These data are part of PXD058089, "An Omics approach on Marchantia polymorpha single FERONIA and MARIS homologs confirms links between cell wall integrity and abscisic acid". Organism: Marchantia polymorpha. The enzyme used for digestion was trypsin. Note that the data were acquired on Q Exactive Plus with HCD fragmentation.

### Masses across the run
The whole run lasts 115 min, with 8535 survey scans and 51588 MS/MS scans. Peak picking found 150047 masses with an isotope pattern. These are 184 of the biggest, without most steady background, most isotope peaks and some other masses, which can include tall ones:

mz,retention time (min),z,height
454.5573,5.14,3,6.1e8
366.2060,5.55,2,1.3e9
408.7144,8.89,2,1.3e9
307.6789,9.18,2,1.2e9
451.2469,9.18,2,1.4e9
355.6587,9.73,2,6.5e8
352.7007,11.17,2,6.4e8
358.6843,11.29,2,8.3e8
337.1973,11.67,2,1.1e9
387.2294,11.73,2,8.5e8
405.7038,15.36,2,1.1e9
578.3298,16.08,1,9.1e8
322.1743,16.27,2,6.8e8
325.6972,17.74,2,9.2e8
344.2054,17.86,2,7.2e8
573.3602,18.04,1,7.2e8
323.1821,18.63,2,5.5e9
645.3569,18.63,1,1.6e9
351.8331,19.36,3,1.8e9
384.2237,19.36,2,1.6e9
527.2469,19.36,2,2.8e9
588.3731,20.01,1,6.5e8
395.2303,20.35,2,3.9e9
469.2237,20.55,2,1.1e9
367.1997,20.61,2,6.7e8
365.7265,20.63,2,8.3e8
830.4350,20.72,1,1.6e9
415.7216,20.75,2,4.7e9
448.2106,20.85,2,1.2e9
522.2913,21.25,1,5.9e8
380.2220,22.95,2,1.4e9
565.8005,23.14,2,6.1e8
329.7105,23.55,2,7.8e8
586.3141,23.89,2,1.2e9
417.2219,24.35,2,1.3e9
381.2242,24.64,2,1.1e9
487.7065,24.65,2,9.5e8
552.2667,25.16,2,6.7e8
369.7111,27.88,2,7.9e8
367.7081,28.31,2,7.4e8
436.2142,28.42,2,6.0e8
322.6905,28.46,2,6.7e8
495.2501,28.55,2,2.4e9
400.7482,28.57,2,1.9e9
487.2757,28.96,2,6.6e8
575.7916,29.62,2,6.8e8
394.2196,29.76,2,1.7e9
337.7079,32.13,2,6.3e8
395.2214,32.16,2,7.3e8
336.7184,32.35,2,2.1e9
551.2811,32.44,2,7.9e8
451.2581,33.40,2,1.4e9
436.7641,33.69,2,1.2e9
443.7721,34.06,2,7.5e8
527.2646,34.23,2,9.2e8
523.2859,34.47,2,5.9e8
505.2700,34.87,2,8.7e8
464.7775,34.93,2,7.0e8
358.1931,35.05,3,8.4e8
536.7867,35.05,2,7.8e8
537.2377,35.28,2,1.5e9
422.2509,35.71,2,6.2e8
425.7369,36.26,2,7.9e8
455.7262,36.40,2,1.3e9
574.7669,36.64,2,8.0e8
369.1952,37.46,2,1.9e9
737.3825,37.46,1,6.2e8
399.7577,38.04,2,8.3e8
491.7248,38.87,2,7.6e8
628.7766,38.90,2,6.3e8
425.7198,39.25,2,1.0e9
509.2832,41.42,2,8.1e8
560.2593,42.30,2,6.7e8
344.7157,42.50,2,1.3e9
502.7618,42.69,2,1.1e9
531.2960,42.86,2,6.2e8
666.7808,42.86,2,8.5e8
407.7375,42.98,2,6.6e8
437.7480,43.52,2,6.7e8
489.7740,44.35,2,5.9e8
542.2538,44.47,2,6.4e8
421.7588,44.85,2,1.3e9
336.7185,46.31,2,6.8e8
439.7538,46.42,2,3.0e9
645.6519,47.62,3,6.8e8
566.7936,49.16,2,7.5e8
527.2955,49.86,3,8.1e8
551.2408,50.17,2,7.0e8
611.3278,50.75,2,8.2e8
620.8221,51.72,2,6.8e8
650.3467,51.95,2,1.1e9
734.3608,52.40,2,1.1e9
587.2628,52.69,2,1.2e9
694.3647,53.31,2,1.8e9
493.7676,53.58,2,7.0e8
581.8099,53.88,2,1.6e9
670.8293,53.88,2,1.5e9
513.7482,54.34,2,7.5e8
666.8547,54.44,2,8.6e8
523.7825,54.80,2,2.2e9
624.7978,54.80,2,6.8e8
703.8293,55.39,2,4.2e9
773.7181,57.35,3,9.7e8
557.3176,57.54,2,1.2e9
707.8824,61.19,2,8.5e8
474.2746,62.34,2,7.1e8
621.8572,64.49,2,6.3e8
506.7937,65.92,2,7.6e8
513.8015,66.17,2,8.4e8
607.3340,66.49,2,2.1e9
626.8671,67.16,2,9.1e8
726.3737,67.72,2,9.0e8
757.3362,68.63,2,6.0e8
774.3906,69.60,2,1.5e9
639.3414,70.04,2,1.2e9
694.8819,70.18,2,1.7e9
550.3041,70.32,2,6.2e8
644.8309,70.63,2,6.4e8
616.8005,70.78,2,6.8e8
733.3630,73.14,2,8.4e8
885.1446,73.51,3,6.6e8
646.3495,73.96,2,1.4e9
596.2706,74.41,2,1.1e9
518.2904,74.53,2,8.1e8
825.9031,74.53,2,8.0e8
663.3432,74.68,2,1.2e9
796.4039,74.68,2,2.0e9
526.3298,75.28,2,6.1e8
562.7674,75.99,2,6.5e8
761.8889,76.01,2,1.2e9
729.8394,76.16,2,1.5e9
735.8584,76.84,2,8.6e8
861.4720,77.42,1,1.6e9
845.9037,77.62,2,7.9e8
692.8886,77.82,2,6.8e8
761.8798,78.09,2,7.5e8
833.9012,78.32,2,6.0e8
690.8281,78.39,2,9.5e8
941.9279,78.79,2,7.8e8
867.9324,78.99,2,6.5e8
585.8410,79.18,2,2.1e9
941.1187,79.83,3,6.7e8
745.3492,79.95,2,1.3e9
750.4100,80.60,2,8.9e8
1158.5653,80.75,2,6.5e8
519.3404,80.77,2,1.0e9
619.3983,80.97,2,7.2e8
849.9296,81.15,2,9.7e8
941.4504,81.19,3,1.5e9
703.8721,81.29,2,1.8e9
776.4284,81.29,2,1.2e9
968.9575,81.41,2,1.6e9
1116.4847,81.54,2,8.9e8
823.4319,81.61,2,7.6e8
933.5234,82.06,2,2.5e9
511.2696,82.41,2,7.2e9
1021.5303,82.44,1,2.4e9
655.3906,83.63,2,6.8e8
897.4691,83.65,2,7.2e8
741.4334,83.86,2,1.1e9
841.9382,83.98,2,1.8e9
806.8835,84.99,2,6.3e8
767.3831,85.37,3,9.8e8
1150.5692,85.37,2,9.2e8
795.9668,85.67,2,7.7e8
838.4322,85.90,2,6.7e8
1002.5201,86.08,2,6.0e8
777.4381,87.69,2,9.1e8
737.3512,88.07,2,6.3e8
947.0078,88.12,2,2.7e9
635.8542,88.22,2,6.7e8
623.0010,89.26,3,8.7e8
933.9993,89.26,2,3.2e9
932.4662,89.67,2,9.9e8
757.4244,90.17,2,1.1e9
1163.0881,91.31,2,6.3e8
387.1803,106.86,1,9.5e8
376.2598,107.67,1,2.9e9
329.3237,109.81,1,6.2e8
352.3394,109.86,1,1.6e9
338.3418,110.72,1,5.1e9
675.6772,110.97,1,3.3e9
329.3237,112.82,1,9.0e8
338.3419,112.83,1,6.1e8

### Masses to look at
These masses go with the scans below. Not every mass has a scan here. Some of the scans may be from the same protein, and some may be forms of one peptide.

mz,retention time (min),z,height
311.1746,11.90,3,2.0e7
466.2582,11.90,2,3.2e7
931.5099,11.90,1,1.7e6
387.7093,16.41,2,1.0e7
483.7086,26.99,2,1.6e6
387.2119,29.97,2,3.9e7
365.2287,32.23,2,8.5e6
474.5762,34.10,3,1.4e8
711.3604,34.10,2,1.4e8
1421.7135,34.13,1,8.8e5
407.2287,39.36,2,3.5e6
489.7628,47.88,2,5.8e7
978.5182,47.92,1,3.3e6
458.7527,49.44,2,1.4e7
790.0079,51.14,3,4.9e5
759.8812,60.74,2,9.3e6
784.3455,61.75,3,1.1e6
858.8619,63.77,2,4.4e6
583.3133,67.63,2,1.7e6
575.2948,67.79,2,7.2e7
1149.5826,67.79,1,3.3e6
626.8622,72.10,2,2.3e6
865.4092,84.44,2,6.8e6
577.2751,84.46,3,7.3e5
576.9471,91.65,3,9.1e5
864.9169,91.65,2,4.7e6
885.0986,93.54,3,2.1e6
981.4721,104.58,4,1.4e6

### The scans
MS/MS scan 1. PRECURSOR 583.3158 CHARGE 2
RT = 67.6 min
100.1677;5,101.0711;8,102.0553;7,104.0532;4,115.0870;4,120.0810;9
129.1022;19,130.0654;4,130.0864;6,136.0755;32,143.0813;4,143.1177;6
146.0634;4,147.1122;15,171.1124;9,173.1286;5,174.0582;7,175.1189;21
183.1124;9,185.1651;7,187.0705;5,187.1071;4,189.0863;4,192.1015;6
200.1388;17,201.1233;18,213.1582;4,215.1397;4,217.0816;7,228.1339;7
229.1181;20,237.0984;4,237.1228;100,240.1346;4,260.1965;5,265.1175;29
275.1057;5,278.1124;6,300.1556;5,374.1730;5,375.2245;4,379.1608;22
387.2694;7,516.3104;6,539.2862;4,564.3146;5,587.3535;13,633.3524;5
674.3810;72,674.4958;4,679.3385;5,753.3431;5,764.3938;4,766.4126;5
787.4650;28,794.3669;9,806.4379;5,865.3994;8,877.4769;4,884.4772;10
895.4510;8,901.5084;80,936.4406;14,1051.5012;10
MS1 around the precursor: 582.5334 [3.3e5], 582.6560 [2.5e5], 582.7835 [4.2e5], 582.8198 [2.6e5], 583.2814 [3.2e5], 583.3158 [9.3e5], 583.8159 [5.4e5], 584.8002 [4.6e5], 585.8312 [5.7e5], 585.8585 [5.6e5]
Ions assigned: y1 +R = 175.1189 | y3 +LV = 387.2694 | y4 +E = 516.3104 | y5 +A = 587.3535 | y6 +S = 674.3810 | y7 +I = 787.4650 | y8 +N = 901.5084 | b2 +TY = 265.1175 | b3 +N = 379.1608 | y8-NH3 = 884.4772 | a2 = 237.1228 | internal-IS-CO = 173.1286 | internal-IS-H2O = 183.1124 | internal-LV-CO = 185.1651 | internal-NI-CO = 200.1388 | internal-IS = 201.1233 | internal-LV = 213.1582 | internal-NI = 228.1339 | internal-YN = 278.1124 | immonium E = 102.0553 | immonium Y = 136.0755
What it could be:
1. TYNISAELVR	0.99
Protein: CYRIA/CYRIB Rac1 binding domain-containing protein (Mp_5g00460, A0AAF6BDG3)

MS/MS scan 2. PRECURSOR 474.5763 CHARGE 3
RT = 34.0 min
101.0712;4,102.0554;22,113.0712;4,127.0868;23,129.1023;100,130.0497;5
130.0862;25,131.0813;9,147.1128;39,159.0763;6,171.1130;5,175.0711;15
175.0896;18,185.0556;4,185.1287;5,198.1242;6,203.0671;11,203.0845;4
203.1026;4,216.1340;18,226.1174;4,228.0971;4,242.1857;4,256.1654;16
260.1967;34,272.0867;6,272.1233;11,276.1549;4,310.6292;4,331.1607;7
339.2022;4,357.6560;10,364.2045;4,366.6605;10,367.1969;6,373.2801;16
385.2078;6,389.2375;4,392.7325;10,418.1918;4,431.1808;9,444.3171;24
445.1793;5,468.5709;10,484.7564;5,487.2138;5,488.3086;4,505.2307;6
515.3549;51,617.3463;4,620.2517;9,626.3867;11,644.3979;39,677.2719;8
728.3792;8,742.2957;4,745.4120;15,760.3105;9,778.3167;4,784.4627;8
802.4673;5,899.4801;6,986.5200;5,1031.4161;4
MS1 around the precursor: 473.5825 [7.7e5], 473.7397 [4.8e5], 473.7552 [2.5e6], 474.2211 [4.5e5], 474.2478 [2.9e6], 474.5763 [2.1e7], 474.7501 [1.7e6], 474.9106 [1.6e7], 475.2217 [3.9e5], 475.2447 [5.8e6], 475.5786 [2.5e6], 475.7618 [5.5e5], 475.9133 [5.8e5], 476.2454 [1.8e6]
Ions assigned: y1 +K = 147.1128 | y2 +L = 260.1967 | y3 +L = 373.2801 | y4 +A = 444.3171 | y5 +A = 515.3549 | y6 +E = 644.3979 | y8 +GT = 802.4673 | b2 +SK = 216.1340 | b3 +D = 331.1607 | b4 +S = 418.1918 | b6 +SD = 620.2517 | b6²⁺ = 310.6292 | b7 +G = 677.2719 | b8 +T = 778.3167 | y1-H2O = 129.1023 | y1-NH3 = 130.0862 | y2-H2O = 242.1857 | y6-H2O = 626.3867 | y8-H2O = 784.4627 | y8-H2O²⁺ = 392.7325 | y9-H2O = 899.4801 | y10-H2O = 986.5200 | b2-H2O = 198.1242 | b5-H2O = 487.2138 | b8-H2O = 760.3105 | b9-H2O²⁺ = 445.1793 | p-H2O³⁺ = 468.5709 | internal-GT-CO = 131.0813 | internal-GT = 159.0763 | internal-SS = 175.0711 | internal-DS-H2O = 185.0556 | internal-AL = 185.1287 | internal-DS = 203.0671 | internal-AAL = 256.1654 | internal-EAA = 272.1233 | internal-EAAL = 385.2078 | immonium E = 102.0554
What it could be:
1. SKDSSDGTEAALLK	0.99
Protein: GST N-terminal domain-containing protein (AXG93_2884s1010, A0A176WL13)

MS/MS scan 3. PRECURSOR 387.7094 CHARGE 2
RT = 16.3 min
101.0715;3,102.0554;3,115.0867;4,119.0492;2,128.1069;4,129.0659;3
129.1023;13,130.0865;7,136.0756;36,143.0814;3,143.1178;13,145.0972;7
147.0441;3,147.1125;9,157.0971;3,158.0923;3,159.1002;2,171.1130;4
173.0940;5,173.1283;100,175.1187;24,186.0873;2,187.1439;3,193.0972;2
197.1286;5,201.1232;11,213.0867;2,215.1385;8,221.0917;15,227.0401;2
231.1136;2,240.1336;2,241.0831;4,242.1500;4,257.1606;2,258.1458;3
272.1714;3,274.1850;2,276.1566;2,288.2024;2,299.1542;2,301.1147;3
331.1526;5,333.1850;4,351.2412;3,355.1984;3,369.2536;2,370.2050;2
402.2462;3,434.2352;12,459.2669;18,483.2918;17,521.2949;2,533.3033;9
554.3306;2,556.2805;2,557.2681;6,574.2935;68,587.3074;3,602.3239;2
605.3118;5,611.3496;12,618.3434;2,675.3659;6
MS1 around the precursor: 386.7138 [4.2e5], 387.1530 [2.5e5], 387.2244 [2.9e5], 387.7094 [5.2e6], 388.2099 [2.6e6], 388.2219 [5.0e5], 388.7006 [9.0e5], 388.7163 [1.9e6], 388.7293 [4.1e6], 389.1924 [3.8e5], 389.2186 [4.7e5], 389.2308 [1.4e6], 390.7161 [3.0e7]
Ions assigned: y1 +K = 147.1125 | y5 = 483.2918 | y5²⁺ = 242.1500 | y6 +A = 554.3306 | y7 +G = 611.3496 | b2 +YG = 221.0917 | b6 = 557.2681 | y1-H2O = 129.1023 | y1-NH3 = 130.0865 | y2-NH3 = 201.1232 | a2 = 193.0972 | internal-PAA = 240.1336 | immonium Y = 136.0756
What it could be:
1. YGAPPAAK	0.85
Protein: RING-type E3 ubiquitin transferase (AXG93_2024s1030, A0A176VL10)

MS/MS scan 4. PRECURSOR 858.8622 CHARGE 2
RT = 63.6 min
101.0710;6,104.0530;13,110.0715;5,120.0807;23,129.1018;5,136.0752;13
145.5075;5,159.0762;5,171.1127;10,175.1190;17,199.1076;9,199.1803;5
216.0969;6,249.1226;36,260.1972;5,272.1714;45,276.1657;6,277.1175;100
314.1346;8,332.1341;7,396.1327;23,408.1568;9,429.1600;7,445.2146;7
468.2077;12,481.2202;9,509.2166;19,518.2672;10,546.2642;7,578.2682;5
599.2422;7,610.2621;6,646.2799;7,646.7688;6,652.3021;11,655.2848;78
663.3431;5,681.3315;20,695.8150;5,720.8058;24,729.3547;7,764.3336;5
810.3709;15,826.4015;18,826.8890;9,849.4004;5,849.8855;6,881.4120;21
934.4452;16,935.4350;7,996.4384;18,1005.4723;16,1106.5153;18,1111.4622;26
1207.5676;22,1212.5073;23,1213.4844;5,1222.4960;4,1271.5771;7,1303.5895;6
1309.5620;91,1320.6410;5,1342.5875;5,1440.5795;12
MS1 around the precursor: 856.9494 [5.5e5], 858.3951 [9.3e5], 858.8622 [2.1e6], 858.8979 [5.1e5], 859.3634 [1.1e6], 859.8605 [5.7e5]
Ions assigned: y1 +R = 175.1190 | y2 +T = 276.1657 | y4 +NQ = 518.2672 | y5 +Y = 681.3315 | y6 +E = 810.3709 | y7 +A = 881.4120 | y8 +D = 996.4384 | y9 +D = 1111.4622 | y10 +T = 1212.5073 | y11 +P = 1309.5620 | y11²⁺ = 655.2848 | y12²⁺ +M = 720.8058 | b2 +FE = 277.1175 | b3 +M = 408.1568 | y11-H2O²⁺ = 646.2799 | y11-NH3²⁺ = 646.7688 | a2 = 249.1226 | internal-PT-CO = 171.1127 | internal-PT = 199.1076 | internal-PTD = 314.1346 | internal-PTDD = 429.1600 | immonium Q = 101.0710 | immonium M = 104.0530 | immonium F = 120.0807 | immonium Y = 136.0752
What it could be:
1. FEMPTDDAEYNQTR	0.99
Protein: RING-type E3 ubiquitin transferase (AXG93_2024s1030, A0A176VL10)

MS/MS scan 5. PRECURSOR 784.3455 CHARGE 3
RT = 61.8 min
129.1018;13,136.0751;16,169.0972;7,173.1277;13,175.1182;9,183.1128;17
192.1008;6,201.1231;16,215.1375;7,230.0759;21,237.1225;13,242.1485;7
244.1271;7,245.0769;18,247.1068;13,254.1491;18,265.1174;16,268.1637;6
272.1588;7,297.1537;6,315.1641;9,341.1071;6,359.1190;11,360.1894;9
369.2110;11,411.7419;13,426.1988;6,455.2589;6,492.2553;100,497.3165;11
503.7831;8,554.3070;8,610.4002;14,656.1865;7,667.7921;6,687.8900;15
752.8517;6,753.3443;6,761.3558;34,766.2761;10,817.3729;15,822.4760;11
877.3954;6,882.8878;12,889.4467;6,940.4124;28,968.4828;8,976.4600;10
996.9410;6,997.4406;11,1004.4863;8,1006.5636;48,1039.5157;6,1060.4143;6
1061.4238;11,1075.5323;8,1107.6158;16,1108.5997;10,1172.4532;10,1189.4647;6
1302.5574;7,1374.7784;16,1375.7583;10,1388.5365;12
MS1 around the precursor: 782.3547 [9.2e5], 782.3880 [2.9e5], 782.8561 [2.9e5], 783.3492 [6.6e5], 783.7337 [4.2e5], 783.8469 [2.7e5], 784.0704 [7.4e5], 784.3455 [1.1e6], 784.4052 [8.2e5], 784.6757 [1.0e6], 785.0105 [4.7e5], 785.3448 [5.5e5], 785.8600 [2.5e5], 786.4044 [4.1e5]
Ions assigned: y1 +R = 175.1182 | y4 +PGY = 492.2553 | y7 +PGD = 761.3558 | y8 +K = 889.4467 | y14²⁺ = 752.8517 | y15²⁺ +E = 817.3729 | y16²⁺ +M = 882.8878 | y17²⁺ +D = 940.4124 | y18²⁺ +L = 996.9410 | b3 +GGD = 230.0759 | b4 +E = 359.1190 | b4-H2O = 341.1071 | immonium Y = 136.0751 | y18²⁺ isotope = 997.4406
What it could be:
1. GGDELDMENDSGELKPGDPGYR	0.90
Protein: TFIIS N-terminal domain-containing protein (AXG93_1976s1110, A0A176VEA1)

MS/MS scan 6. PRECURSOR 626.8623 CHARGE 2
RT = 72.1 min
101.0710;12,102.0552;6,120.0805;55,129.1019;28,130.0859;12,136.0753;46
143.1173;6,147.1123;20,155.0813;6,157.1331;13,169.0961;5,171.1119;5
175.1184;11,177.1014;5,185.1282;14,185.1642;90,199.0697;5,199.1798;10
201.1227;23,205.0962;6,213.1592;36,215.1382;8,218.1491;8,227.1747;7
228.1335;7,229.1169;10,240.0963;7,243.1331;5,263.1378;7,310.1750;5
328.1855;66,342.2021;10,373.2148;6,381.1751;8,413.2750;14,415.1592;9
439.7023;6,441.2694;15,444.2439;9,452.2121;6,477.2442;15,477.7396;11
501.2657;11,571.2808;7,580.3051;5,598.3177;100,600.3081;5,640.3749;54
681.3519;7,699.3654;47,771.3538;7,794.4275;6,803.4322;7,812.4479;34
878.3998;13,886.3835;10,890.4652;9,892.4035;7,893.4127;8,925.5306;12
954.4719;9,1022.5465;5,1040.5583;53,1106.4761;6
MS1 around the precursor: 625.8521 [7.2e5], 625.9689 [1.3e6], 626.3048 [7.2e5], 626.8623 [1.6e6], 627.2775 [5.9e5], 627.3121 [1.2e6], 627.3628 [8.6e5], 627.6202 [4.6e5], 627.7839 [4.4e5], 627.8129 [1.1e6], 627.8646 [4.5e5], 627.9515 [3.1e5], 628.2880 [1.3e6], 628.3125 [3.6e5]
Ions assigned: y1 +K = 147.1123 | y2 +A = 218.1491 | y4 +PE = 444.2439 | y5 +G = 501.2657 | y6 +P = 598.3177 | y7 +T = 699.3654 | y8 +L = 812.4479 | y9 +I = 925.5306 | y10 +D = 1040.5583 | b2 +LV = 213.1592 | b3 +D = 328.1855 | b4 +I = 441.2694 | y1-H2O = 129.1019 | y1-NH3 = 130.0859 | y2-NH3 = 201.1227 | y6-H2O = 580.3051 | y7-H2O = 681.3519 | y10-H2O = 1022.5465 | b3-H2O = 310.1750 | a2 = 185.1642 | a4 = 413.2750 | internal-PG = 155.0813 | internal-IL-CO = 199.1798 | internal-LT = 215.1382 | internal-IL = 227.1747 | internal-DI = 229.1169 | internal-DIL = 342.2021 | internal-PGPE = 381.1751 | internal-PGPEA = 452.2121 | immonium E = 102.0552
What it could be:
1. LVDILTPGPEAK	0.99
Protein: ABC transporter B family member 26, chloroplastic (Mp_1g18530, A0AAF6ARK9)

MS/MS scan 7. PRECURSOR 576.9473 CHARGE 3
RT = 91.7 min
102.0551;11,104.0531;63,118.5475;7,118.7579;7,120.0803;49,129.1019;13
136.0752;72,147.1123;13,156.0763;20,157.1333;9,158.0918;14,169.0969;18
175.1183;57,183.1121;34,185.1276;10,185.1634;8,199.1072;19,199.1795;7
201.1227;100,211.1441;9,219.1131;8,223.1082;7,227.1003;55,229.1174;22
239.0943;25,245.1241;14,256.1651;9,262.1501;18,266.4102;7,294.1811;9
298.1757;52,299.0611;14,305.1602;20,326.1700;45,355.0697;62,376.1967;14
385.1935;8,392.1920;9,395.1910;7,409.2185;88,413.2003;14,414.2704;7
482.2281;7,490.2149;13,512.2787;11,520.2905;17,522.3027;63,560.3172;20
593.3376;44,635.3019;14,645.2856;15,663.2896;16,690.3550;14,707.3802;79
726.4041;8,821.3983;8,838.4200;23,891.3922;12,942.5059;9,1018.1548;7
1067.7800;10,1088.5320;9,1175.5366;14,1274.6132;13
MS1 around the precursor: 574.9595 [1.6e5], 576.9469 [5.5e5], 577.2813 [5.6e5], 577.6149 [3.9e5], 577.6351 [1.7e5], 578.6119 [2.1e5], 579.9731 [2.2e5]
Ions assigned: y1 +R = 175.1183 | y2 +S = 262.1501 | y3 +F = 409.2185 | y4 +L = 522.3027 | y5 +A = 593.3376 | y6 +N = 707.3802 | y7 +M = 838.4200 | y10 +SSY = 1175.5366 | y11 +V = 1274.6132 | b2 +EV = 229.1174 | b3 +P = 326.1700 | y1-NH3 = 158.0918 | y2-NH3 = 245.1241 | y3-NH3 = 392.1920 | y6-NH3 = 690.3550 | y7-NH3 = 821.3983 | a1 = 102.0551 | a2 = 201.1227 | a3 = 298.1757 | internal-AL-CO = 157.1333 | internal-AL = 185.1276 | internal-PE-CO = 199.1072 | internal-PE = 227.1003 | internal-PEVS = 413.2003 | immonium M = 104.0531 | immonium F = 120.0803 | immonium Y = 136.0752
What it could be:
1. EVPEVSSYMNALFSR	0.99
Protein: GST N-terminal domain-containing protein (AXG93_2884s1010, A0A176WL13)

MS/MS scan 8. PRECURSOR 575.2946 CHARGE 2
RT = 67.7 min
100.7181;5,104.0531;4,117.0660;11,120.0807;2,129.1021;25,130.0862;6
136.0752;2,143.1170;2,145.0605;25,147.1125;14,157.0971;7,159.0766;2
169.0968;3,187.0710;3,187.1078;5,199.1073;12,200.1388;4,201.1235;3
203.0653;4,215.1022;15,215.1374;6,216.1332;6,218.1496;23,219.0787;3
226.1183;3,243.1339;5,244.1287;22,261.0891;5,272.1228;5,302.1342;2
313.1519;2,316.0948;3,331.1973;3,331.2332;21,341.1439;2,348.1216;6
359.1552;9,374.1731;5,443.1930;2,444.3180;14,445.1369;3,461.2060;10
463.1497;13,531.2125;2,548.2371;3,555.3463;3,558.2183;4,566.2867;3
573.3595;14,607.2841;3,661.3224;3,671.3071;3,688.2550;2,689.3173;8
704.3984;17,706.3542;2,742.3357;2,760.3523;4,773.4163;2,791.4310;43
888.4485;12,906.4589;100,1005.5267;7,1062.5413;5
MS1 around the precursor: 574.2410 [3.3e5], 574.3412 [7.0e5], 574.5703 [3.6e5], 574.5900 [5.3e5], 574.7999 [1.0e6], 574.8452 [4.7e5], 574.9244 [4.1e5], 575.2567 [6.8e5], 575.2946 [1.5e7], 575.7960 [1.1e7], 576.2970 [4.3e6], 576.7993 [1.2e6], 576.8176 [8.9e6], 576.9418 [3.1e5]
Ions assigned: y1 +K = 147.1125 | y2 +A = 218.1496 | y3 +L = 331.2332 | y4 +L = 444.3180 | y5 +E = 573.3595 | y6 +M = 704.3984 | y7 +S = 791.4310 | y8 +D = 906.4589 | y9 +V = 1005.5267 | y10 +G = 1062.5413 | b2 +SG = 145.0605 | b3 +V = 244.1287 | b4 +D = 359.1552 | y1-H2O = 129.1021 | y1-NH3 = 130.0862 | y2-H2O = 200.1388 | y2-NH3 = 201.1235 | y5-H2O = 555.3463 | y7-H2O = 773.4163 | y8-H2O = 888.4485 | b3-H2O = 226.1183 | b4-H2O = 341.1439 | b7-H2O = 688.2550 | a2 = 117.0660 | a3 = 216.1332 | p-H2O²⁺ = 566.2867 | internal-GV = 157.0971 | internal-VD-CO = 187.1078 | internal-DS = 203.0653 | internal-VD = 215.1022 | internal-EL-CO = 215.1374 | internal-SM = 219.0787 | internal-EL = 243.1339 | internal-ME = 261.0891 | internal-GVD = 272.1228 | internal-VDS = 302.1342 | internal-SME = 348.1216 | internal-MEL = 374.1731 | internal-SMEL = 461.2060 | internal-DSME = 463.1497 | immonium M = 104.0531
What it could be:
1. SGVDSMELLAK	0.99
Protein: GST N-terminal domain-containing protein (AXG93_2884s1010, A0A176WL13)

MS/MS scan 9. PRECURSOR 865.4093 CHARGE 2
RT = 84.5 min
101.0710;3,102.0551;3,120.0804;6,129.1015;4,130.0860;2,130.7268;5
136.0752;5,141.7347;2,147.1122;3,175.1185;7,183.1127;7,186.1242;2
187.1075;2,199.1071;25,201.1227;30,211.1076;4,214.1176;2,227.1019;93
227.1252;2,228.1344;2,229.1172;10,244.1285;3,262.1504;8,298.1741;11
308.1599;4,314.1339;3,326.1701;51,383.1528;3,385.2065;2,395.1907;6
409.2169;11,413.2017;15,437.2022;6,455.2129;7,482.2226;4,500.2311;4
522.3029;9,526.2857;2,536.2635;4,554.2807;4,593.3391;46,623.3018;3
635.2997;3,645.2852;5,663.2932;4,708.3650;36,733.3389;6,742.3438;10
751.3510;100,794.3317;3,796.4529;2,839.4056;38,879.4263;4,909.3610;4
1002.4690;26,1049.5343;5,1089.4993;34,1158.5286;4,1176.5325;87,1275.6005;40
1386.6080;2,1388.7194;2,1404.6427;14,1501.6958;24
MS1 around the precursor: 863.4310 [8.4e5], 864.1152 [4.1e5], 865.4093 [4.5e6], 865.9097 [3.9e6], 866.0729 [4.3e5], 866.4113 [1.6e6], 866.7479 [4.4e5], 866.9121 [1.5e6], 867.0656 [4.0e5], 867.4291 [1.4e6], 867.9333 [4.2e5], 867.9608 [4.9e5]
Relative to scan 7, this peptide measures about 0.98 Da heavier. The peaks in common include that scan's b2, b3, y1, y2, y3, y4 and y5. Moved by the same mass: that scan's y6 to 708.3650, y7 to 839.4056, y10 to 1176.5325, y11 to 1275.6005.
Ions assigned: y1 +R = 175.1185 | y2 +S = 262.1504 | y3 +F = 409.2169 | y4 +L = 522.3029 | y5 +A = 593.3391 | y6 +N[Deamidated] = 708.3650 | y7 +M = 839.4056 | y8 +Y = 1002.4690 | y9 +S = 1089.4993 | y10 +S = 1176.5325 | y11 +V = 1275.6005 | y12 +E = 1404.6427 | y13 +P = 1501.6958 | y13²⁺ = 751.3510 | b2 +EV = 229.1172 | b3 +P = 326.1701 | b4 +E = 455.2129 | b5 +V = 554.2807 | y10-H2O = 1158.5286 | y13-H2O²⁺ = 742.3438 | b2-H2O = 211.1076 | b3-H2O = 308.1599 | b4-H2O = 437.2022 | b6-H2O = 623.3018 | a1 = 102.0551 | a2 = 201.1227 | a3 = 298.1741 | a5 = 526.2857 | internal-VS = 187.1075 | internal-PE-CO = 199.1071 | internal-PE = 227.1019 | internal-PEVS = 413.2017 | internal-PEVSS = 500.2311 | internal-PEVSSY = 663.2932 | immonium F = 120.0804 | immonium Y = 136.0752
What it could be:
1. EVPEVSSYMN[Deamidated]ALFSR	0.99
Protein: GST N-terminal domain-containing protein (AXG93_2884s1010, A0A176WL13)

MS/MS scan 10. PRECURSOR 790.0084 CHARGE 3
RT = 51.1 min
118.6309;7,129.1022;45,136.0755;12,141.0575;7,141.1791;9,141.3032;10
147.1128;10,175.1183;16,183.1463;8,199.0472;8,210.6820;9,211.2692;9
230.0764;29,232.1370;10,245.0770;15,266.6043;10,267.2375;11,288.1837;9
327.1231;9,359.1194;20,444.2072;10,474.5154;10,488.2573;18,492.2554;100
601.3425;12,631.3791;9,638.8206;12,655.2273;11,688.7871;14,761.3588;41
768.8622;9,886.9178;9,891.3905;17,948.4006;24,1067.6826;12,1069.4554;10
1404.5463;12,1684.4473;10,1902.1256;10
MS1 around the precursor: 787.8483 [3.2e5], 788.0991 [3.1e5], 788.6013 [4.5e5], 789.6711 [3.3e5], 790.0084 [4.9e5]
Ions assigned: y1 +R = 175.1183 | y4 +PGY = 492.2554 | y7 +PGD = 761.3588 | y17²⁺ = 948.4006 | y19²⁺ +EL = 1069.4554 | b3 +GGD = 230.0764 | b4 +E = 359.1194 | internal-DE = 245.0770 | immonium Y = 136.0755
What it could be:
1. GGDELDM[Oxidation]ENDSGELKPGDPGYR picked at isotope +1	0.90
Protein: TFIIS N-terminal domain-containing protein (AXG93_1976s1110, A0A176VEA1)

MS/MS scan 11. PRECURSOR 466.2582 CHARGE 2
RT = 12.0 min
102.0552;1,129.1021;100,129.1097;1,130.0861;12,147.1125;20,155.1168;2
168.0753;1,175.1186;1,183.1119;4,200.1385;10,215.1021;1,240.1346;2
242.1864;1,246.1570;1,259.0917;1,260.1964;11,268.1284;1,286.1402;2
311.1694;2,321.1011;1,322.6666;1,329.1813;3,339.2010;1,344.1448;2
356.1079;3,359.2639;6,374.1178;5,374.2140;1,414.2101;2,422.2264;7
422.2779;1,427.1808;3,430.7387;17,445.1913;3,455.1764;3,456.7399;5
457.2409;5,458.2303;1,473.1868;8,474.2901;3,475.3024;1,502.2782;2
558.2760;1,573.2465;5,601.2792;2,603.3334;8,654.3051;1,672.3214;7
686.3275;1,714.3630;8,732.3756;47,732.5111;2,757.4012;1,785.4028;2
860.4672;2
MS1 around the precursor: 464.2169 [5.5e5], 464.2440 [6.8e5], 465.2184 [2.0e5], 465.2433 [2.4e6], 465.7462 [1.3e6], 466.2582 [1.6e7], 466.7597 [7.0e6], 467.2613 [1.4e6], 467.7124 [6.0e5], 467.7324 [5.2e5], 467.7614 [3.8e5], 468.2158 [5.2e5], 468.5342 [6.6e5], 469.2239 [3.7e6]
Ions assigned: y1 +K = 147.1125 | y2 +I = 260.1964 | y3 +V = 359.2639 | y4 +D = 474.2901 | y5 +E = 603.3334 | y6 +E = 732.3756 | y7 +K = 860.4672 | y7²⁺ = 430.7387 | b2 +AK = 200.1385 | b3 +E = 329.1813 | b5 +ED = 573.2465 | b6 +V = 672.3214 | b7 +I = 785.4028 | y1-H2O = 129.1021 | y1-NH3 = 130.0861 | y2-H2O = 242.1864 | y6-H2O = 714.3630 | y7-NH3²⁺ = 422.2264 | b2-NH3 = 183.1119 | b3-H2O = 311.1694 | b6-H2O = 654.3051 | internal-DV = 215.1021 | internal-EE = 259.0917 | internal-EDV = 344.1448 | internal-EED-H2O = 356.1079 | internal-EED = 374.1178 | internal-EEDV = 473.1868 | immonium E = 102.0552
What it could be:
1. AKEEDVIK	0.99
Protein: GST N-terminal domain-containing protein (AXG93_2884s1010, A0A176WL13)

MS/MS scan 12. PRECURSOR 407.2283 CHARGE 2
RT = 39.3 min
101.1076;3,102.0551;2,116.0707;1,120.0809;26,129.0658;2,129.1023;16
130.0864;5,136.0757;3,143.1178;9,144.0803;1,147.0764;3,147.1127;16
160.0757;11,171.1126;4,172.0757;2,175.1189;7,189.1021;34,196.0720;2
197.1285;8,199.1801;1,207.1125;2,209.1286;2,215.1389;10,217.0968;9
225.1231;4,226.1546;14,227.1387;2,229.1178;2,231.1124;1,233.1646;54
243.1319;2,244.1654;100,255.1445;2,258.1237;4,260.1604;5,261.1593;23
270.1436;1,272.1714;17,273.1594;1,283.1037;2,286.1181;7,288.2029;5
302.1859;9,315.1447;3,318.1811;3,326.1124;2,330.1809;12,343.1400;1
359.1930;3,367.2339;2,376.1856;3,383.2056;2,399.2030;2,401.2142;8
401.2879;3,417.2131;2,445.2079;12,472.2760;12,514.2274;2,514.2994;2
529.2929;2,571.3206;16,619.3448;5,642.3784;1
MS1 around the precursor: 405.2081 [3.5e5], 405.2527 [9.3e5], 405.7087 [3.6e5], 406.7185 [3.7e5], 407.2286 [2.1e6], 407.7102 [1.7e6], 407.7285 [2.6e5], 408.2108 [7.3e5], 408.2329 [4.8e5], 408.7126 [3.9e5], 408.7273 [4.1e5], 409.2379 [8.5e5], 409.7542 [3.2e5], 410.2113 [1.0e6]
Ions assigned: y1 +R = 175.1189 | y2 +P = 272.1714 | y3 +E = 401.2142 | y4 +L = 514.2994 | y5 +G = 571.3206 | b2 +EL = 243.1319 | y2-NH3 = 255.1445 | y3-H2O = 383.2056 | b2-H2O = 225.1231 | a1 = 102.0551 | a2 = 215.1389
What it could be:
1. ELGLEPR	0.90
Protein: Uncharacterized protein (AXG93_4259s1080, A0A176WSV0)

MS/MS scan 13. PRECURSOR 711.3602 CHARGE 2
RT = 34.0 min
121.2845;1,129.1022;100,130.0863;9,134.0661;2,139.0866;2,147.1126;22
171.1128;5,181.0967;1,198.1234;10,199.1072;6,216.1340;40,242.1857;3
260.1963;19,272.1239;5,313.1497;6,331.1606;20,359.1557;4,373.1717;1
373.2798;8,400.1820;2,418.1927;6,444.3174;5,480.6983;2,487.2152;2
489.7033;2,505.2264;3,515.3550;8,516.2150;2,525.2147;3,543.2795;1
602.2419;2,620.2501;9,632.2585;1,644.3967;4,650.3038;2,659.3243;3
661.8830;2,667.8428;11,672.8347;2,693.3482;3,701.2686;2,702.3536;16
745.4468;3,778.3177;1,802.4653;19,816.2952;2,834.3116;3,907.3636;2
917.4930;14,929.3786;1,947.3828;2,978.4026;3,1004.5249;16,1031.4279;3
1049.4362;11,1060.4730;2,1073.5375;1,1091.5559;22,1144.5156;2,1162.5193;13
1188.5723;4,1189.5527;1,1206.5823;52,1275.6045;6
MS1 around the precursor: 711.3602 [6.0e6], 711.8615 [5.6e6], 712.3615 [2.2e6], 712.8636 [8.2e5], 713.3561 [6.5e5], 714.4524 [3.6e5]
The same neutral mass as scan 2, in a different charge state and at about the same time. The peaks in common include that scan's b8, y1, y2, y3, y4, y5, y6 and y8.
Ions assigned: y1 +K = 147.1126 | y2 +L = 260.1963 | y3 +L = 373.2798 | y4 +A = 444.3174 | y5 +A = 515.3550 | y6 +E = 644.3967 | y7 +T = 745.4468 | y8 +G = 802.4653 | y9 +D = 917.4930 | y10 +S = 1004.5249 | y11 +S = 1091.5559 | y12 +D = 1206.5823 | y13²⁺ +K = 667.8428 | b2 +SK = 216.1340 | b3 +D = 331.1606 | b4 +S = 418.1927 | b5 +S = 505.2264 | b6 +D = 620.2501 | b8 +GT = 778.3177 | b9 +E = 907.3636 | b10 +A = 978.4026 | b10²⁺ = 489.7033 | b11 +A = 1049.4362 | b12 +L = 1162.5193 | b13 +L = 1275.6045 | y1-H2O = 129.1022 | y1-NH3 = 130.0863 | y2-H2O = 242.1857 | y11-H2O = 1073.5375 | y12-H2O = 1188.5723 | y12-NH3 = 1189.5527 | y13-NH3²⁺ = 659.3243 | b2-H2O = 198.1234 | b2-NH3 = 199.1072 | b3-H2O = 313.1497 | b4-H2O = 400.1820 | b5-H2O = 487.2152 | b6-H2O = 602.2419 | b10-H2O²⁺ = 480.6983 | b11-H2O = 1031.4279 | b11-H2O²⁺ = 516.2150 | b12-H2O = 1144.5156 | p-H2O²⁺ = 702.3536 | internal-EAA = 272.1239 | internal-GTEA = 359.1557 | internal-TEAA = 373.1717
What it could be:
1. SKDSSDGTEAALLK	0.99
Protein: GST N-terminal domain-containing protein (AXG93_2884s1010, A0A176WL13)

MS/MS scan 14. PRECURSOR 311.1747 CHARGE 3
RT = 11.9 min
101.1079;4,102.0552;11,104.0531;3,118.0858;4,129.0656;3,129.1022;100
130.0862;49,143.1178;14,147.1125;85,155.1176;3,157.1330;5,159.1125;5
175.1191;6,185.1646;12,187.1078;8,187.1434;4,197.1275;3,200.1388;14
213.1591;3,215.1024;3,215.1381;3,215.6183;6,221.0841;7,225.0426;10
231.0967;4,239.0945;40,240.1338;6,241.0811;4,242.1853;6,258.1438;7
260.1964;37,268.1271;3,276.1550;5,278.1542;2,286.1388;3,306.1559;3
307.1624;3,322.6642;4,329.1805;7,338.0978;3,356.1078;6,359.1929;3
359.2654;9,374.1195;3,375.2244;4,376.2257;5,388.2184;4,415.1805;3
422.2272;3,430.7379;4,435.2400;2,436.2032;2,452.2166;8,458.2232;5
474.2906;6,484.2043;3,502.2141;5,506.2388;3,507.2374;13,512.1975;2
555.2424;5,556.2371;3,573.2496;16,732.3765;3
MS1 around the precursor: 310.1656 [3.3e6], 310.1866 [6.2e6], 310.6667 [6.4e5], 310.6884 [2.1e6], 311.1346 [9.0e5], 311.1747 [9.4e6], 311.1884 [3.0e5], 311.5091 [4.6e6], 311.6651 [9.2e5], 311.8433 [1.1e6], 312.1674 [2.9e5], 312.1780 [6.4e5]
The same neutral mass as scan 11, in a different charge state and at about the same time. Recurring here: that scan's b3, b5, y1, y2, y3, y4, y6 and y7²⁺.
Ions assigned: y1 +K = 147.1125 | y2 +I = 260.1964 | y3 +V = 359.2654 | y4 +D = 474.2906 | y6 +EE = 732.3765 | y7²⁺ +K = 430.7379 | b2 +AK = 200.1388 | b3 +E = 329.1805 | b4 +E = 458.2232 | b5 +D = 573.2496 | y1-H2O = 129.1022 | y1-NH3 = 130.0862 | y2-H2O = 242.1853 | y7-NH3²⁺ = 422.2272 | b5-H2O = 555.2424 | internal-EED-H2O = 356.1078 | internal-EED = 374.1195 | internal-KEED = 502.2141 | immonium K = 101.1079 | immonium E = 102.0552
What it could be:
1. AKEEDVIK	0.99
Protein: GST N-terminal domain-containing protein (AXG93_2884s1010, A0A176WL13)

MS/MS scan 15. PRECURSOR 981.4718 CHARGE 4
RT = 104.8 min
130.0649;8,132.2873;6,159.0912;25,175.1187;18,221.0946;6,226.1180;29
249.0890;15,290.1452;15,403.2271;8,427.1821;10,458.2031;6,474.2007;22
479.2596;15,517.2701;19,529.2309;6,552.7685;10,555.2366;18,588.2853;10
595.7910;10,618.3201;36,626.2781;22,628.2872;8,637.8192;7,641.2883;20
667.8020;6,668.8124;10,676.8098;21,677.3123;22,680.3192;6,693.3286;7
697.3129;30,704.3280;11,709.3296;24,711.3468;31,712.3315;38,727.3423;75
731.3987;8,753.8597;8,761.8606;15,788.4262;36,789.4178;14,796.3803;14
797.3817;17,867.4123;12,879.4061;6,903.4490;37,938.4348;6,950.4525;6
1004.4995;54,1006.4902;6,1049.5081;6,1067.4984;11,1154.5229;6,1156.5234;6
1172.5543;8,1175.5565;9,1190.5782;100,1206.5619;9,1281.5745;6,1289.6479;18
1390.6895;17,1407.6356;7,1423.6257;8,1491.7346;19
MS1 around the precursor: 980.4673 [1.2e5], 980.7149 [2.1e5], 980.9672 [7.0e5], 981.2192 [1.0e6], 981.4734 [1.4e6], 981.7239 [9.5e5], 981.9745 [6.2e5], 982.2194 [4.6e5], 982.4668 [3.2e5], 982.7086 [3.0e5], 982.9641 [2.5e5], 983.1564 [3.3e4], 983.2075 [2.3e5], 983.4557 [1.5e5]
Ions assigned: -
What it could be: no peptide assigned

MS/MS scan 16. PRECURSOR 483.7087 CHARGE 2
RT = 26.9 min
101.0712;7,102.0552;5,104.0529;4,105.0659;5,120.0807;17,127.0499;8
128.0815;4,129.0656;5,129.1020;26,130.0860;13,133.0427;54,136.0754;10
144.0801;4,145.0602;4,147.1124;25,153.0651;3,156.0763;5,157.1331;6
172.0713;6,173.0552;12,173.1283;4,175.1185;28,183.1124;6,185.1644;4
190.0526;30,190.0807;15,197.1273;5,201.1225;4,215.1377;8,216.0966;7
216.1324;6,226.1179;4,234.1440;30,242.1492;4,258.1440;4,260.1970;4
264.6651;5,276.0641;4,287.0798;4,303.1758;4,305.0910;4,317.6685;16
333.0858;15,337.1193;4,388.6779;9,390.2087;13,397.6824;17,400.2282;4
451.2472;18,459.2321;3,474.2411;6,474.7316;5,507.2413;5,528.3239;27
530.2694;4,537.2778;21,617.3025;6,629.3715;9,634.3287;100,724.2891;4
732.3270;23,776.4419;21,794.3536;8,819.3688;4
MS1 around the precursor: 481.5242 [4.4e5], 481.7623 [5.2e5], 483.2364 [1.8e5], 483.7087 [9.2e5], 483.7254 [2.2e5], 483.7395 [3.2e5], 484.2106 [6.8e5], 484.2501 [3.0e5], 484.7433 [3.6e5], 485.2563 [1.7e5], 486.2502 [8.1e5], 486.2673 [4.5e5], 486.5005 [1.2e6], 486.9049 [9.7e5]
Ions assigned: y1 +R = 175.1185 | y2 +Q = 303.1758 | y3 +S = 390.2087 | y4 +F = 537.2778 | y5 +P = 634.3287 | y5²⁺ = 317.6685 | y6 +C[Carbamidomethyl] = 794.3536 | y6²⁺ = 397.6824 | b2 +GD = 173.0552 | b3 +C[Carbamidomethyl] = 333.0858 | y5-NH3 = 617.3025 | y6-H2O²⁺ = 388.6779 | a2 = 145.0602 | a3 = 305.0910 | immonium Q = 101.0712 | immonium F = 120.0807 | immonium C(cam) = 133.0427
What it could be:
1. GDC[Carbamidomethyl]PFSQR	0.99
Protein: GST N-terminal domain-containing protein (AXG93_2884s1010, A0A176WL13)

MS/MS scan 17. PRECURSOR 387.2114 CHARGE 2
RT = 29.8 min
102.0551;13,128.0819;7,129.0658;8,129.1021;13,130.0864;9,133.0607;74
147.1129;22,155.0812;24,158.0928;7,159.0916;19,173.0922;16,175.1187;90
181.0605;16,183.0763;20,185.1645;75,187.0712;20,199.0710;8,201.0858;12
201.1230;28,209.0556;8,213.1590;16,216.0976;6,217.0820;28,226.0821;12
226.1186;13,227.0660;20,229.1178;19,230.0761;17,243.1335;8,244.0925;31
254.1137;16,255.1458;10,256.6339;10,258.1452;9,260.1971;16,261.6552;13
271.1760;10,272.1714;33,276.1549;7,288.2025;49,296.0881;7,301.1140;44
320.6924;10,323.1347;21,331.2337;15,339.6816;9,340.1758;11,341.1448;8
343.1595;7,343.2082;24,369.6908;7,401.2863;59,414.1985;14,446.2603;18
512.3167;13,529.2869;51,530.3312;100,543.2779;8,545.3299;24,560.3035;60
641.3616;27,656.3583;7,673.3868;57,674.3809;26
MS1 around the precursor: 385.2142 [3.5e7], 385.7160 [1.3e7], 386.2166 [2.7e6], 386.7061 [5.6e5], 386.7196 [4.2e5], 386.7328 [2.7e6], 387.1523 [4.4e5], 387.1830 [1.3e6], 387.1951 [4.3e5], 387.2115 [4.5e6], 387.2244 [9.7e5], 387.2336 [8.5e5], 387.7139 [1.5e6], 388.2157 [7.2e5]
Ions assigned: y1 +R = 175.1187 | y2 +L = 288.2025 | y3 +I = 401.2863 | y4 +E = 530.3312 | b2 +AG = 129.0658 | b3 +D = 244.0925 | y1-NH3 = 158.0928 | y2-NH3 = 271.1760 | y4-H2O = 512.3167 | b3-H2O = 226.0821 | a3 = 216.0976 | immonium E = 102.0551
What it could be:
1. AGDEILR	0.40
2. AGEDILR	0.35

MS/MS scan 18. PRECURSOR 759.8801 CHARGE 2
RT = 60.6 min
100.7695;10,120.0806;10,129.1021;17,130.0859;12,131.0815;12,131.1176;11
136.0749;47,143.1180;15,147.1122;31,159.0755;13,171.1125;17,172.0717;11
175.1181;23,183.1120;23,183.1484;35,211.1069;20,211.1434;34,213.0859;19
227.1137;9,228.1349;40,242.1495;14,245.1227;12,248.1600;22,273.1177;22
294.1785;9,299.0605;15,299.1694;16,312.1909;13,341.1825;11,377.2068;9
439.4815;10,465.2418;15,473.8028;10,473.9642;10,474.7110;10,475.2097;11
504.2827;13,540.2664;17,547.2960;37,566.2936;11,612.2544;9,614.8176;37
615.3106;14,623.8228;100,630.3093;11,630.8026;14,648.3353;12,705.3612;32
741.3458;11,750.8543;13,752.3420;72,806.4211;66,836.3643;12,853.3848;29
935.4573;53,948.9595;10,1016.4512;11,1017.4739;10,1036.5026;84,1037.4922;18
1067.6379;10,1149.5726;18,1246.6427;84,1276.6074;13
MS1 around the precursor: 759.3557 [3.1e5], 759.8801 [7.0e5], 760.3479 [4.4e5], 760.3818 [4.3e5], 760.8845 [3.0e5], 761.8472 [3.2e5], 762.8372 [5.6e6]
Ions assigned: y1 +R = 175.1181 | y5 = 547.2960 | y6 +T = 648.3353 | y7 +G = 705.3612 | y8 +T = 806.4211 | y9 +E = 935.4573 | y10 +T = 1036.5026 | y11 +L = 1149.5726 | y12 +P = 1246.6427 | y12²⁺ = 623.8228 | b3 +GGG = 172.0717 | b4 +T = 273.1177 | y12-H2O²⁺ = 614.8176 | y12-NH3²⁺ = 615.3106 | b6-H2O = 465.2418 | b7-H2O = 566.2936 | a4 = 245.1227 | internal-GT-CO = 131.0815 | internal-GT = 159.0755 | internal-PL-CO = 183.1484 | internal-PL = 211.1434 | internal-TPL-H2O = 294.1785 | internal-TPL = 312.1909 | immonium F = 120.0806
What it could be:
1. GGGTPLTETGTPAGFR	0.99
Protein: RING-type E3 ubiquitin transferase (AXG93_2024s1030, A0A176VL10)

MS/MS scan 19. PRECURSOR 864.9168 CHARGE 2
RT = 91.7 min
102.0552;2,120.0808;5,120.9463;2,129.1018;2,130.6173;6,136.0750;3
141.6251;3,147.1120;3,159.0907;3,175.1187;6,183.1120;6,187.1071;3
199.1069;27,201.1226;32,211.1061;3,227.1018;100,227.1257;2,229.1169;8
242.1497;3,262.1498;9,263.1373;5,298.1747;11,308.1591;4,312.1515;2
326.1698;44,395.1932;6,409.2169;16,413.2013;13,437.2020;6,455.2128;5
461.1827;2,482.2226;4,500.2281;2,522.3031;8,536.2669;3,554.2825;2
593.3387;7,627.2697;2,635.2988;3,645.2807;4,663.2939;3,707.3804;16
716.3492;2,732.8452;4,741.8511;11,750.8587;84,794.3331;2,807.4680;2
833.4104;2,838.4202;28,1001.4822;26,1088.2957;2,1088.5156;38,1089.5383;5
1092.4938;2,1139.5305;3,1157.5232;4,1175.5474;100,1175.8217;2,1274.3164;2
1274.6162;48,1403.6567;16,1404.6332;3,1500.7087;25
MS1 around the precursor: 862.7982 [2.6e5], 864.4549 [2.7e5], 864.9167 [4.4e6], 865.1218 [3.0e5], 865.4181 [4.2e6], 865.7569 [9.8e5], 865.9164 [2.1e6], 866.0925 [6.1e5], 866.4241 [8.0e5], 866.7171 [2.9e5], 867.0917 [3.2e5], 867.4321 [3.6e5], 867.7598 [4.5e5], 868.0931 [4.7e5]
Same neutral mass as scan 7, in a different charge state and at about the same time. Recurring here: that scan's y2, y3, y4, y5, y6, y7, y10 and y11.
Ions assigned: y1 +R = 175.1187 | y2 +S = 262.1498 | y3 +F = 409.2169 | y4 +L = 522.3031 | y5 +A = 593.3387 | y6 +N = 707.3804 | y7 +M = 838.4202 | y8 +Y = 1001.4822 | y9 +S = 1088.5156 | y10 +S = 1175.5474 | y11 +V = 1274.6162 | y12 +E = 1403.6567 | y13 +P = 1500.7087 | y13²⁺ = 750.8587 | b2 +EV = 229.1169 | b3 +P = 326.1698 | b4 +E = 455.2128 | b5 +V = 554.2825 | y13-H2O²⁺ = 741.8511 | b2-H2O = 211.1061 | b3-H2O = 308.1591 | b4-H2O = 437.2020 | b5-H2O = 536.2669 | a1 = 102.0552 | a2 = 201.1226 | a3 = 298.1747 | internal-VS = 187.1071 | internal-PE-CO = 199.1069 | internal-PE = 227.1018 | internal-PEVS = 413.2013 | internal-PEVSSY = 663.2939 | immonium F = 120.0808 | immonium Y = 136.0750
What it could be:
1. EVPEVSSYMNALFSR	0.99
Protein: GST N-terminal domain-containing protein (AXG93_2884s1010, A0A176WL13)

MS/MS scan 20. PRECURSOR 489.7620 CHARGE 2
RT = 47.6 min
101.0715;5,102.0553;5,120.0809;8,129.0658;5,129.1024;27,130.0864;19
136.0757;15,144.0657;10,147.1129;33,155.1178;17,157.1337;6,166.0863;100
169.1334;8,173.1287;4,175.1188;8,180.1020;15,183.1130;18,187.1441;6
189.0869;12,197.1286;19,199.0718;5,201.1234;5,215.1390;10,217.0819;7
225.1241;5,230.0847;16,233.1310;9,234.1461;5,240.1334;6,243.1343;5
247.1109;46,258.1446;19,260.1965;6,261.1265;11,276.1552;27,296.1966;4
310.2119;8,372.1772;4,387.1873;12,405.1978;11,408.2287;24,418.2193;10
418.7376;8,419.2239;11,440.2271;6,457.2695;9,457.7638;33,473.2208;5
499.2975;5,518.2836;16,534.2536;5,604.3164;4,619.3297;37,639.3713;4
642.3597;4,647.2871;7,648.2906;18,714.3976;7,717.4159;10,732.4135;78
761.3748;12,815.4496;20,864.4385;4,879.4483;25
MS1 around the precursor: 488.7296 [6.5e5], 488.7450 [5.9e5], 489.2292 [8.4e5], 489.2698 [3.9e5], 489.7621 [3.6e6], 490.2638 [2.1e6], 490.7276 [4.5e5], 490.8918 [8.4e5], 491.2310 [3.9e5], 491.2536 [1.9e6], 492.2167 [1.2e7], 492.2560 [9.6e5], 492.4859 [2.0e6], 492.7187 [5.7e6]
Ions assigned: y1 +K = 147.1129 | y2 +E = 276.1552 | y3 +E = 405.1978 | y4 +L = 518.2836 | y5 +T = 619.3297 | y6 +L = 732.4135 | y7 +M[Oxidation] = 879.4483 | y7²⁺ = 440.2271 | b2 +VM[Oxidation] = 247.1109 | y1-H2O = 129.1024 | y1-NH3 = 130.0864 | y2-H2O = 258.1446 | y3-H2O = 387.1873 | y6-H2O = 714.3976 | y7-CH4SO = 815.4496 | y7-CH4SO²⁺ = 408.2287 | b2-CH4SO = 183.1130 | b3-CH4SO = 296.1966 | b6-CH4SO = 639.3713 | p-CH4SO²⁺ = 457.7638 | internal-LEE = 372.1772 | internal-TLEE = 473.2208 | immonium E = 102.0553
What it could be:
1. VM[Oxidation]LTLEEK	0.99
Protein: GST N-terminal domain-containing protein (AXG93_2884s1010, A0A176WL13)

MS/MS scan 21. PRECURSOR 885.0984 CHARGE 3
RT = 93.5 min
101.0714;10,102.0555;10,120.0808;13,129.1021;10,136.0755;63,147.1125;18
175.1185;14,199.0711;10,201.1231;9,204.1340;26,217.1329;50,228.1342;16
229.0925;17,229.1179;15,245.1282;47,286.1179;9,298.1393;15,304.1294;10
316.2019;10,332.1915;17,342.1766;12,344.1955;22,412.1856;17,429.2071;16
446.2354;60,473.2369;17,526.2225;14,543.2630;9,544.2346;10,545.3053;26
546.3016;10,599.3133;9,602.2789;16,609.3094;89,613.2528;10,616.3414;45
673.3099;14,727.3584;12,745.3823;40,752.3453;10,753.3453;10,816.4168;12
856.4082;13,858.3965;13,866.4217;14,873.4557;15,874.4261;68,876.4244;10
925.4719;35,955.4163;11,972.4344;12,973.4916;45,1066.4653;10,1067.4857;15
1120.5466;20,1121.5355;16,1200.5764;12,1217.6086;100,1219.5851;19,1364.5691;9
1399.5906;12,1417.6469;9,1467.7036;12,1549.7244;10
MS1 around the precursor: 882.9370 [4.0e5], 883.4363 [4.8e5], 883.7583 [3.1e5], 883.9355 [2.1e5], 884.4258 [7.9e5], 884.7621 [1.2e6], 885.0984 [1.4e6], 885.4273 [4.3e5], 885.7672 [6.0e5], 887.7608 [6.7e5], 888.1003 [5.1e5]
Ions assigned: -
What it could be: unknown

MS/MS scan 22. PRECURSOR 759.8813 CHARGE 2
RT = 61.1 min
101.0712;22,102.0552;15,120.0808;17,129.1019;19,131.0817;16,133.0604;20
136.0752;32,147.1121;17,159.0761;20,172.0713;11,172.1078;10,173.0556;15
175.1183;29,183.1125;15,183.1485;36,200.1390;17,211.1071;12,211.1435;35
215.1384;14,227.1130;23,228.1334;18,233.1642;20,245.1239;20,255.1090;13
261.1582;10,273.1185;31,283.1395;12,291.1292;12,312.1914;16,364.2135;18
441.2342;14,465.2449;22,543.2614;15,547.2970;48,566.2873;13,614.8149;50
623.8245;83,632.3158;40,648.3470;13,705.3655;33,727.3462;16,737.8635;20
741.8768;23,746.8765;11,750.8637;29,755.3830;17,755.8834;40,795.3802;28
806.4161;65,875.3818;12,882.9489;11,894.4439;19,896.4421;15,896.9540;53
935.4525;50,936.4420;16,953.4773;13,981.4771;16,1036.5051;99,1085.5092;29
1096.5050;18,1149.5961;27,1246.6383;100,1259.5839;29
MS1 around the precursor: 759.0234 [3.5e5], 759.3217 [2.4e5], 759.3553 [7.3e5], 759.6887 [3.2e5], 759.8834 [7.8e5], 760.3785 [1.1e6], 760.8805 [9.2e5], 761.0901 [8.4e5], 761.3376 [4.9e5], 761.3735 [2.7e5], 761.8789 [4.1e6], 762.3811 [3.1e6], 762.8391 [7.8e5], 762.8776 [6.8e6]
Same precursor as scan 18. Shared peaks include that scan's y6, y7, y8, y9, y10, y11, y12 and y12²⁺.
Ions assigned: y1 +R = 175.1183 | y5 = 547.2970 | y6 +T = 648.3470 | y7 +G = 705.3655 | y8 +T = 806.4161 | y9 +E = 935.4525 | y10 +T = 1036.5051 | y11 +L = 1149.5961 | y12 +P = 1246.6383 | y12²⁺ = 623.8245 | b3 +GGG = 172.0713 | b4 +T = 273.1185 | y12-H2O²⁺ = 614.8149 | b4-H2O = 255.1090 | b6-H2O = 465.2449 | b7-H2O = 566.2873 | a4 = 245.1239 | internal-PL-CO = 183.1485 | internal-PL = 211.1435 | internal-LT = 215.1384 | internal-TPL = 312.1914 | internal-PLTE = 441.2342 | immonium E = 102.0552 | immonium F = 120.0808
What it could be:
1. GGGTPLTETGTPAGFR	0.99
Protein: RING-type E3 ubiquitin transferase (AXG93_2024s1030, A0A176VL10)
Apparently also in the isolation window: SATYNSVYPLSC[Carbamidomethyl]R, 2+, precursor 759.36. Ions: b2 = 159.0761 | y5 = 632.3158 | y6 = 795.3802 | y7 = 894.4439 | y8 = 981.4771

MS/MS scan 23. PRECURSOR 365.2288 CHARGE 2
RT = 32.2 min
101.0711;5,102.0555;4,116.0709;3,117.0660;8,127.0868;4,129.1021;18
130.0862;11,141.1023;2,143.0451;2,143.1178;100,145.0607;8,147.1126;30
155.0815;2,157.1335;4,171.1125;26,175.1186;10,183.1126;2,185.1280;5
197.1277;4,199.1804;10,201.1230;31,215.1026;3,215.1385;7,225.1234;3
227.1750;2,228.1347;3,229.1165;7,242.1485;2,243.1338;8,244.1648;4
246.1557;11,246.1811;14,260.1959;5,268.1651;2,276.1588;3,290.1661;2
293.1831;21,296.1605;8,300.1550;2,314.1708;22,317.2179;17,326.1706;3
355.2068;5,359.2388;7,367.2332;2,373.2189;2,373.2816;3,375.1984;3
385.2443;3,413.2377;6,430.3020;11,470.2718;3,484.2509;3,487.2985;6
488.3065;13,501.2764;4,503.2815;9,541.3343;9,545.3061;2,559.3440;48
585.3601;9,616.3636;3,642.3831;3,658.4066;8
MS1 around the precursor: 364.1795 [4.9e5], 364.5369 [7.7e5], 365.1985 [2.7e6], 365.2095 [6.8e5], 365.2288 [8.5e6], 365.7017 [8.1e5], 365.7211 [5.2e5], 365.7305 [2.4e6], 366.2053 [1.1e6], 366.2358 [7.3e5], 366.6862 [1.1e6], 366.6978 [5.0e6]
Ions assigned: y1 +K = 147.1126 | y2 +V = 246.1811 | y3 +A = 317.2179 | y4 +L = 430.3020 | y5 +E = 559.3440 | y6 +V = 658.4066 | b2 +AV = 171.1125 | b3 +E = 300.1550 | b4 +L = 413.2377 | y1-H2O = 129.1021 | y1-NH3 = 130.0862 | y5-H2O = 541.3343 | a2 = 143.1178 | a4 = 385.2443 | internal-LA-CO = 157.1335 | internal-LA = 185.1280 | internal-VE-CO = 201.1230 | internal-EL-CO = 215.1385 | internal-EL-H2O = 225.1234 | internal-VE = 229.1165 | internal-EL = 243.1338 | internal-ELA-H2O = 296.1605 | internal-ELA = 314.1708 | immonium E = 102.0555
What it could be:
1. AVELAVK	0.99
Protein: Calpain catalytic domain-containing protein (AXG93_3256s1540, A0A176VK23)

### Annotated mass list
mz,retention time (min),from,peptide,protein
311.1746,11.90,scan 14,AKEEDVIK,GST N-terminal domain-containing protein (A0A176WL13)
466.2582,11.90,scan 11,AKEEDVIK,GST N-terminal domain-containing protein (A0A176WL13)
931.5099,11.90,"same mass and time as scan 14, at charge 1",AKEEDVIK,GST N-terminal domain-containing protein (A0A176WL13)
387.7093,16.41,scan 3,YGAPPAAK,RING-type E3 ubiquitin transferase (A0A176VL10)
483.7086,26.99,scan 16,GDC[Carbamidomethyl]PFSQR,GST N-terminal domain-containing protein (A0A176WL13)
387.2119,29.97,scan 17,AGDEILR (only a guess),-
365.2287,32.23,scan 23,AVELAVK,Calpain catalytic domain-containing protein (A0A176VK23)
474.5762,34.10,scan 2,SKDSSDGTEAALLK,GST N-terminal domain-containing protein (A0A176WL13)
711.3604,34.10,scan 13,SKDSSDGTEAALLK,GST N-terminal domain-containing protein (A0A176WL13)
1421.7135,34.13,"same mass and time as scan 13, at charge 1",SKDSSDGTEAALLK,GST N-terminal domain-containing protein (A0A176WL13)
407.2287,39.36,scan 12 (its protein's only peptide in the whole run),ELGLEPR,Uncharacterized protein (A0A176WSV0) (rests on one peptide)
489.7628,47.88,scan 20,VM[Oxidation]LTLEEK,GST N-terminal domain-containing protein (A0A176WL13)
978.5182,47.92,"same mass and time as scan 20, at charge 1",VM[Oxidation]LTLEEK,GST N-terminal domain-containing protein (A0A176WL13)
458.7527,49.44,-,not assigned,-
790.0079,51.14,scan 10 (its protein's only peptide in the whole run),GGDELDM[Oxidation]ENDSGELKPGDPGYR picked at isotope +1,TFIIS N-terminal domain-containing protein (A0A176VEA1) (rests on one peptide)
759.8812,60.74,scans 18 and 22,GGGTPLTETGTPAGFR,RING-type E3 ubiquitin transferase (A0A176VL10)
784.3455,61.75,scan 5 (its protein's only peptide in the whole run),GGDELDMENDSGELKPGDPGYR,TFIIS N-terminal domain-containing protein (A0A176VEA1) (rests on one peptide)
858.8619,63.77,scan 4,FEMPTDDAEYNQTR,RING-type E3 ubiquitin transferase (A0A176VL10)
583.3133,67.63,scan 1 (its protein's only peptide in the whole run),TYNISAELVR,CYRIA/CYRIB Rac1 binding domain-containing protein (A0AAF6BDG3) (rests on one peptide)
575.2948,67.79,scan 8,SGVDSMELLAK,GST N-terminal domain-containing protein (A0A176WL13)
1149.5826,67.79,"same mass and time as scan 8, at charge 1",SGVDSMELLAK,GST N-terminal domain-containing protein (A0A176WL13)
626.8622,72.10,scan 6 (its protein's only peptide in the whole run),LVDILTPGPEAK,"ABC transporter B family member 26, chloroplastic (A0AAF6ARK9) (rests on one peptide)"
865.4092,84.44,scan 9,EVPEVSSYMN[Deamidated]ALFSR,GST N-terminal domain-containing protein (A0A176WL13)
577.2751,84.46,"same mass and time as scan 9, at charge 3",EVPEVSSYMN[Deamidated]ALFSR,GST N-terminal domain-containing protein (A0A176WL13)
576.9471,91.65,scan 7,EVPEVSSYMNALFSR,GST N-terminal domain-containing protein (A0A176WL13)
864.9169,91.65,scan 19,EVPEVSSYMNALFSR,GST N-terminal domain-containing protein (A0A176WL13)
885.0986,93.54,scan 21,not assigned,-
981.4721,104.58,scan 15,not assigned,-

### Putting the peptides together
- Scans 2, 7, 8, 9, 11, 13, 14, 16, 19 and 20: 6 peptides of GST N-terminal domain-containing protein (AXG93_2884s1010, A0A176WL13). These scans cover residues 74-84, 94-109, 188-201, 251-265 and 273-280 of its 289 residues.
- Scans 3, 4, 18 and 22: 3 peptides of RING-type E3 ubiquitin transferase (AXG93_2024s1030, A0A176VL10). These scans cover residues 235-250, 387-394 and 459-472 of its 651 residues.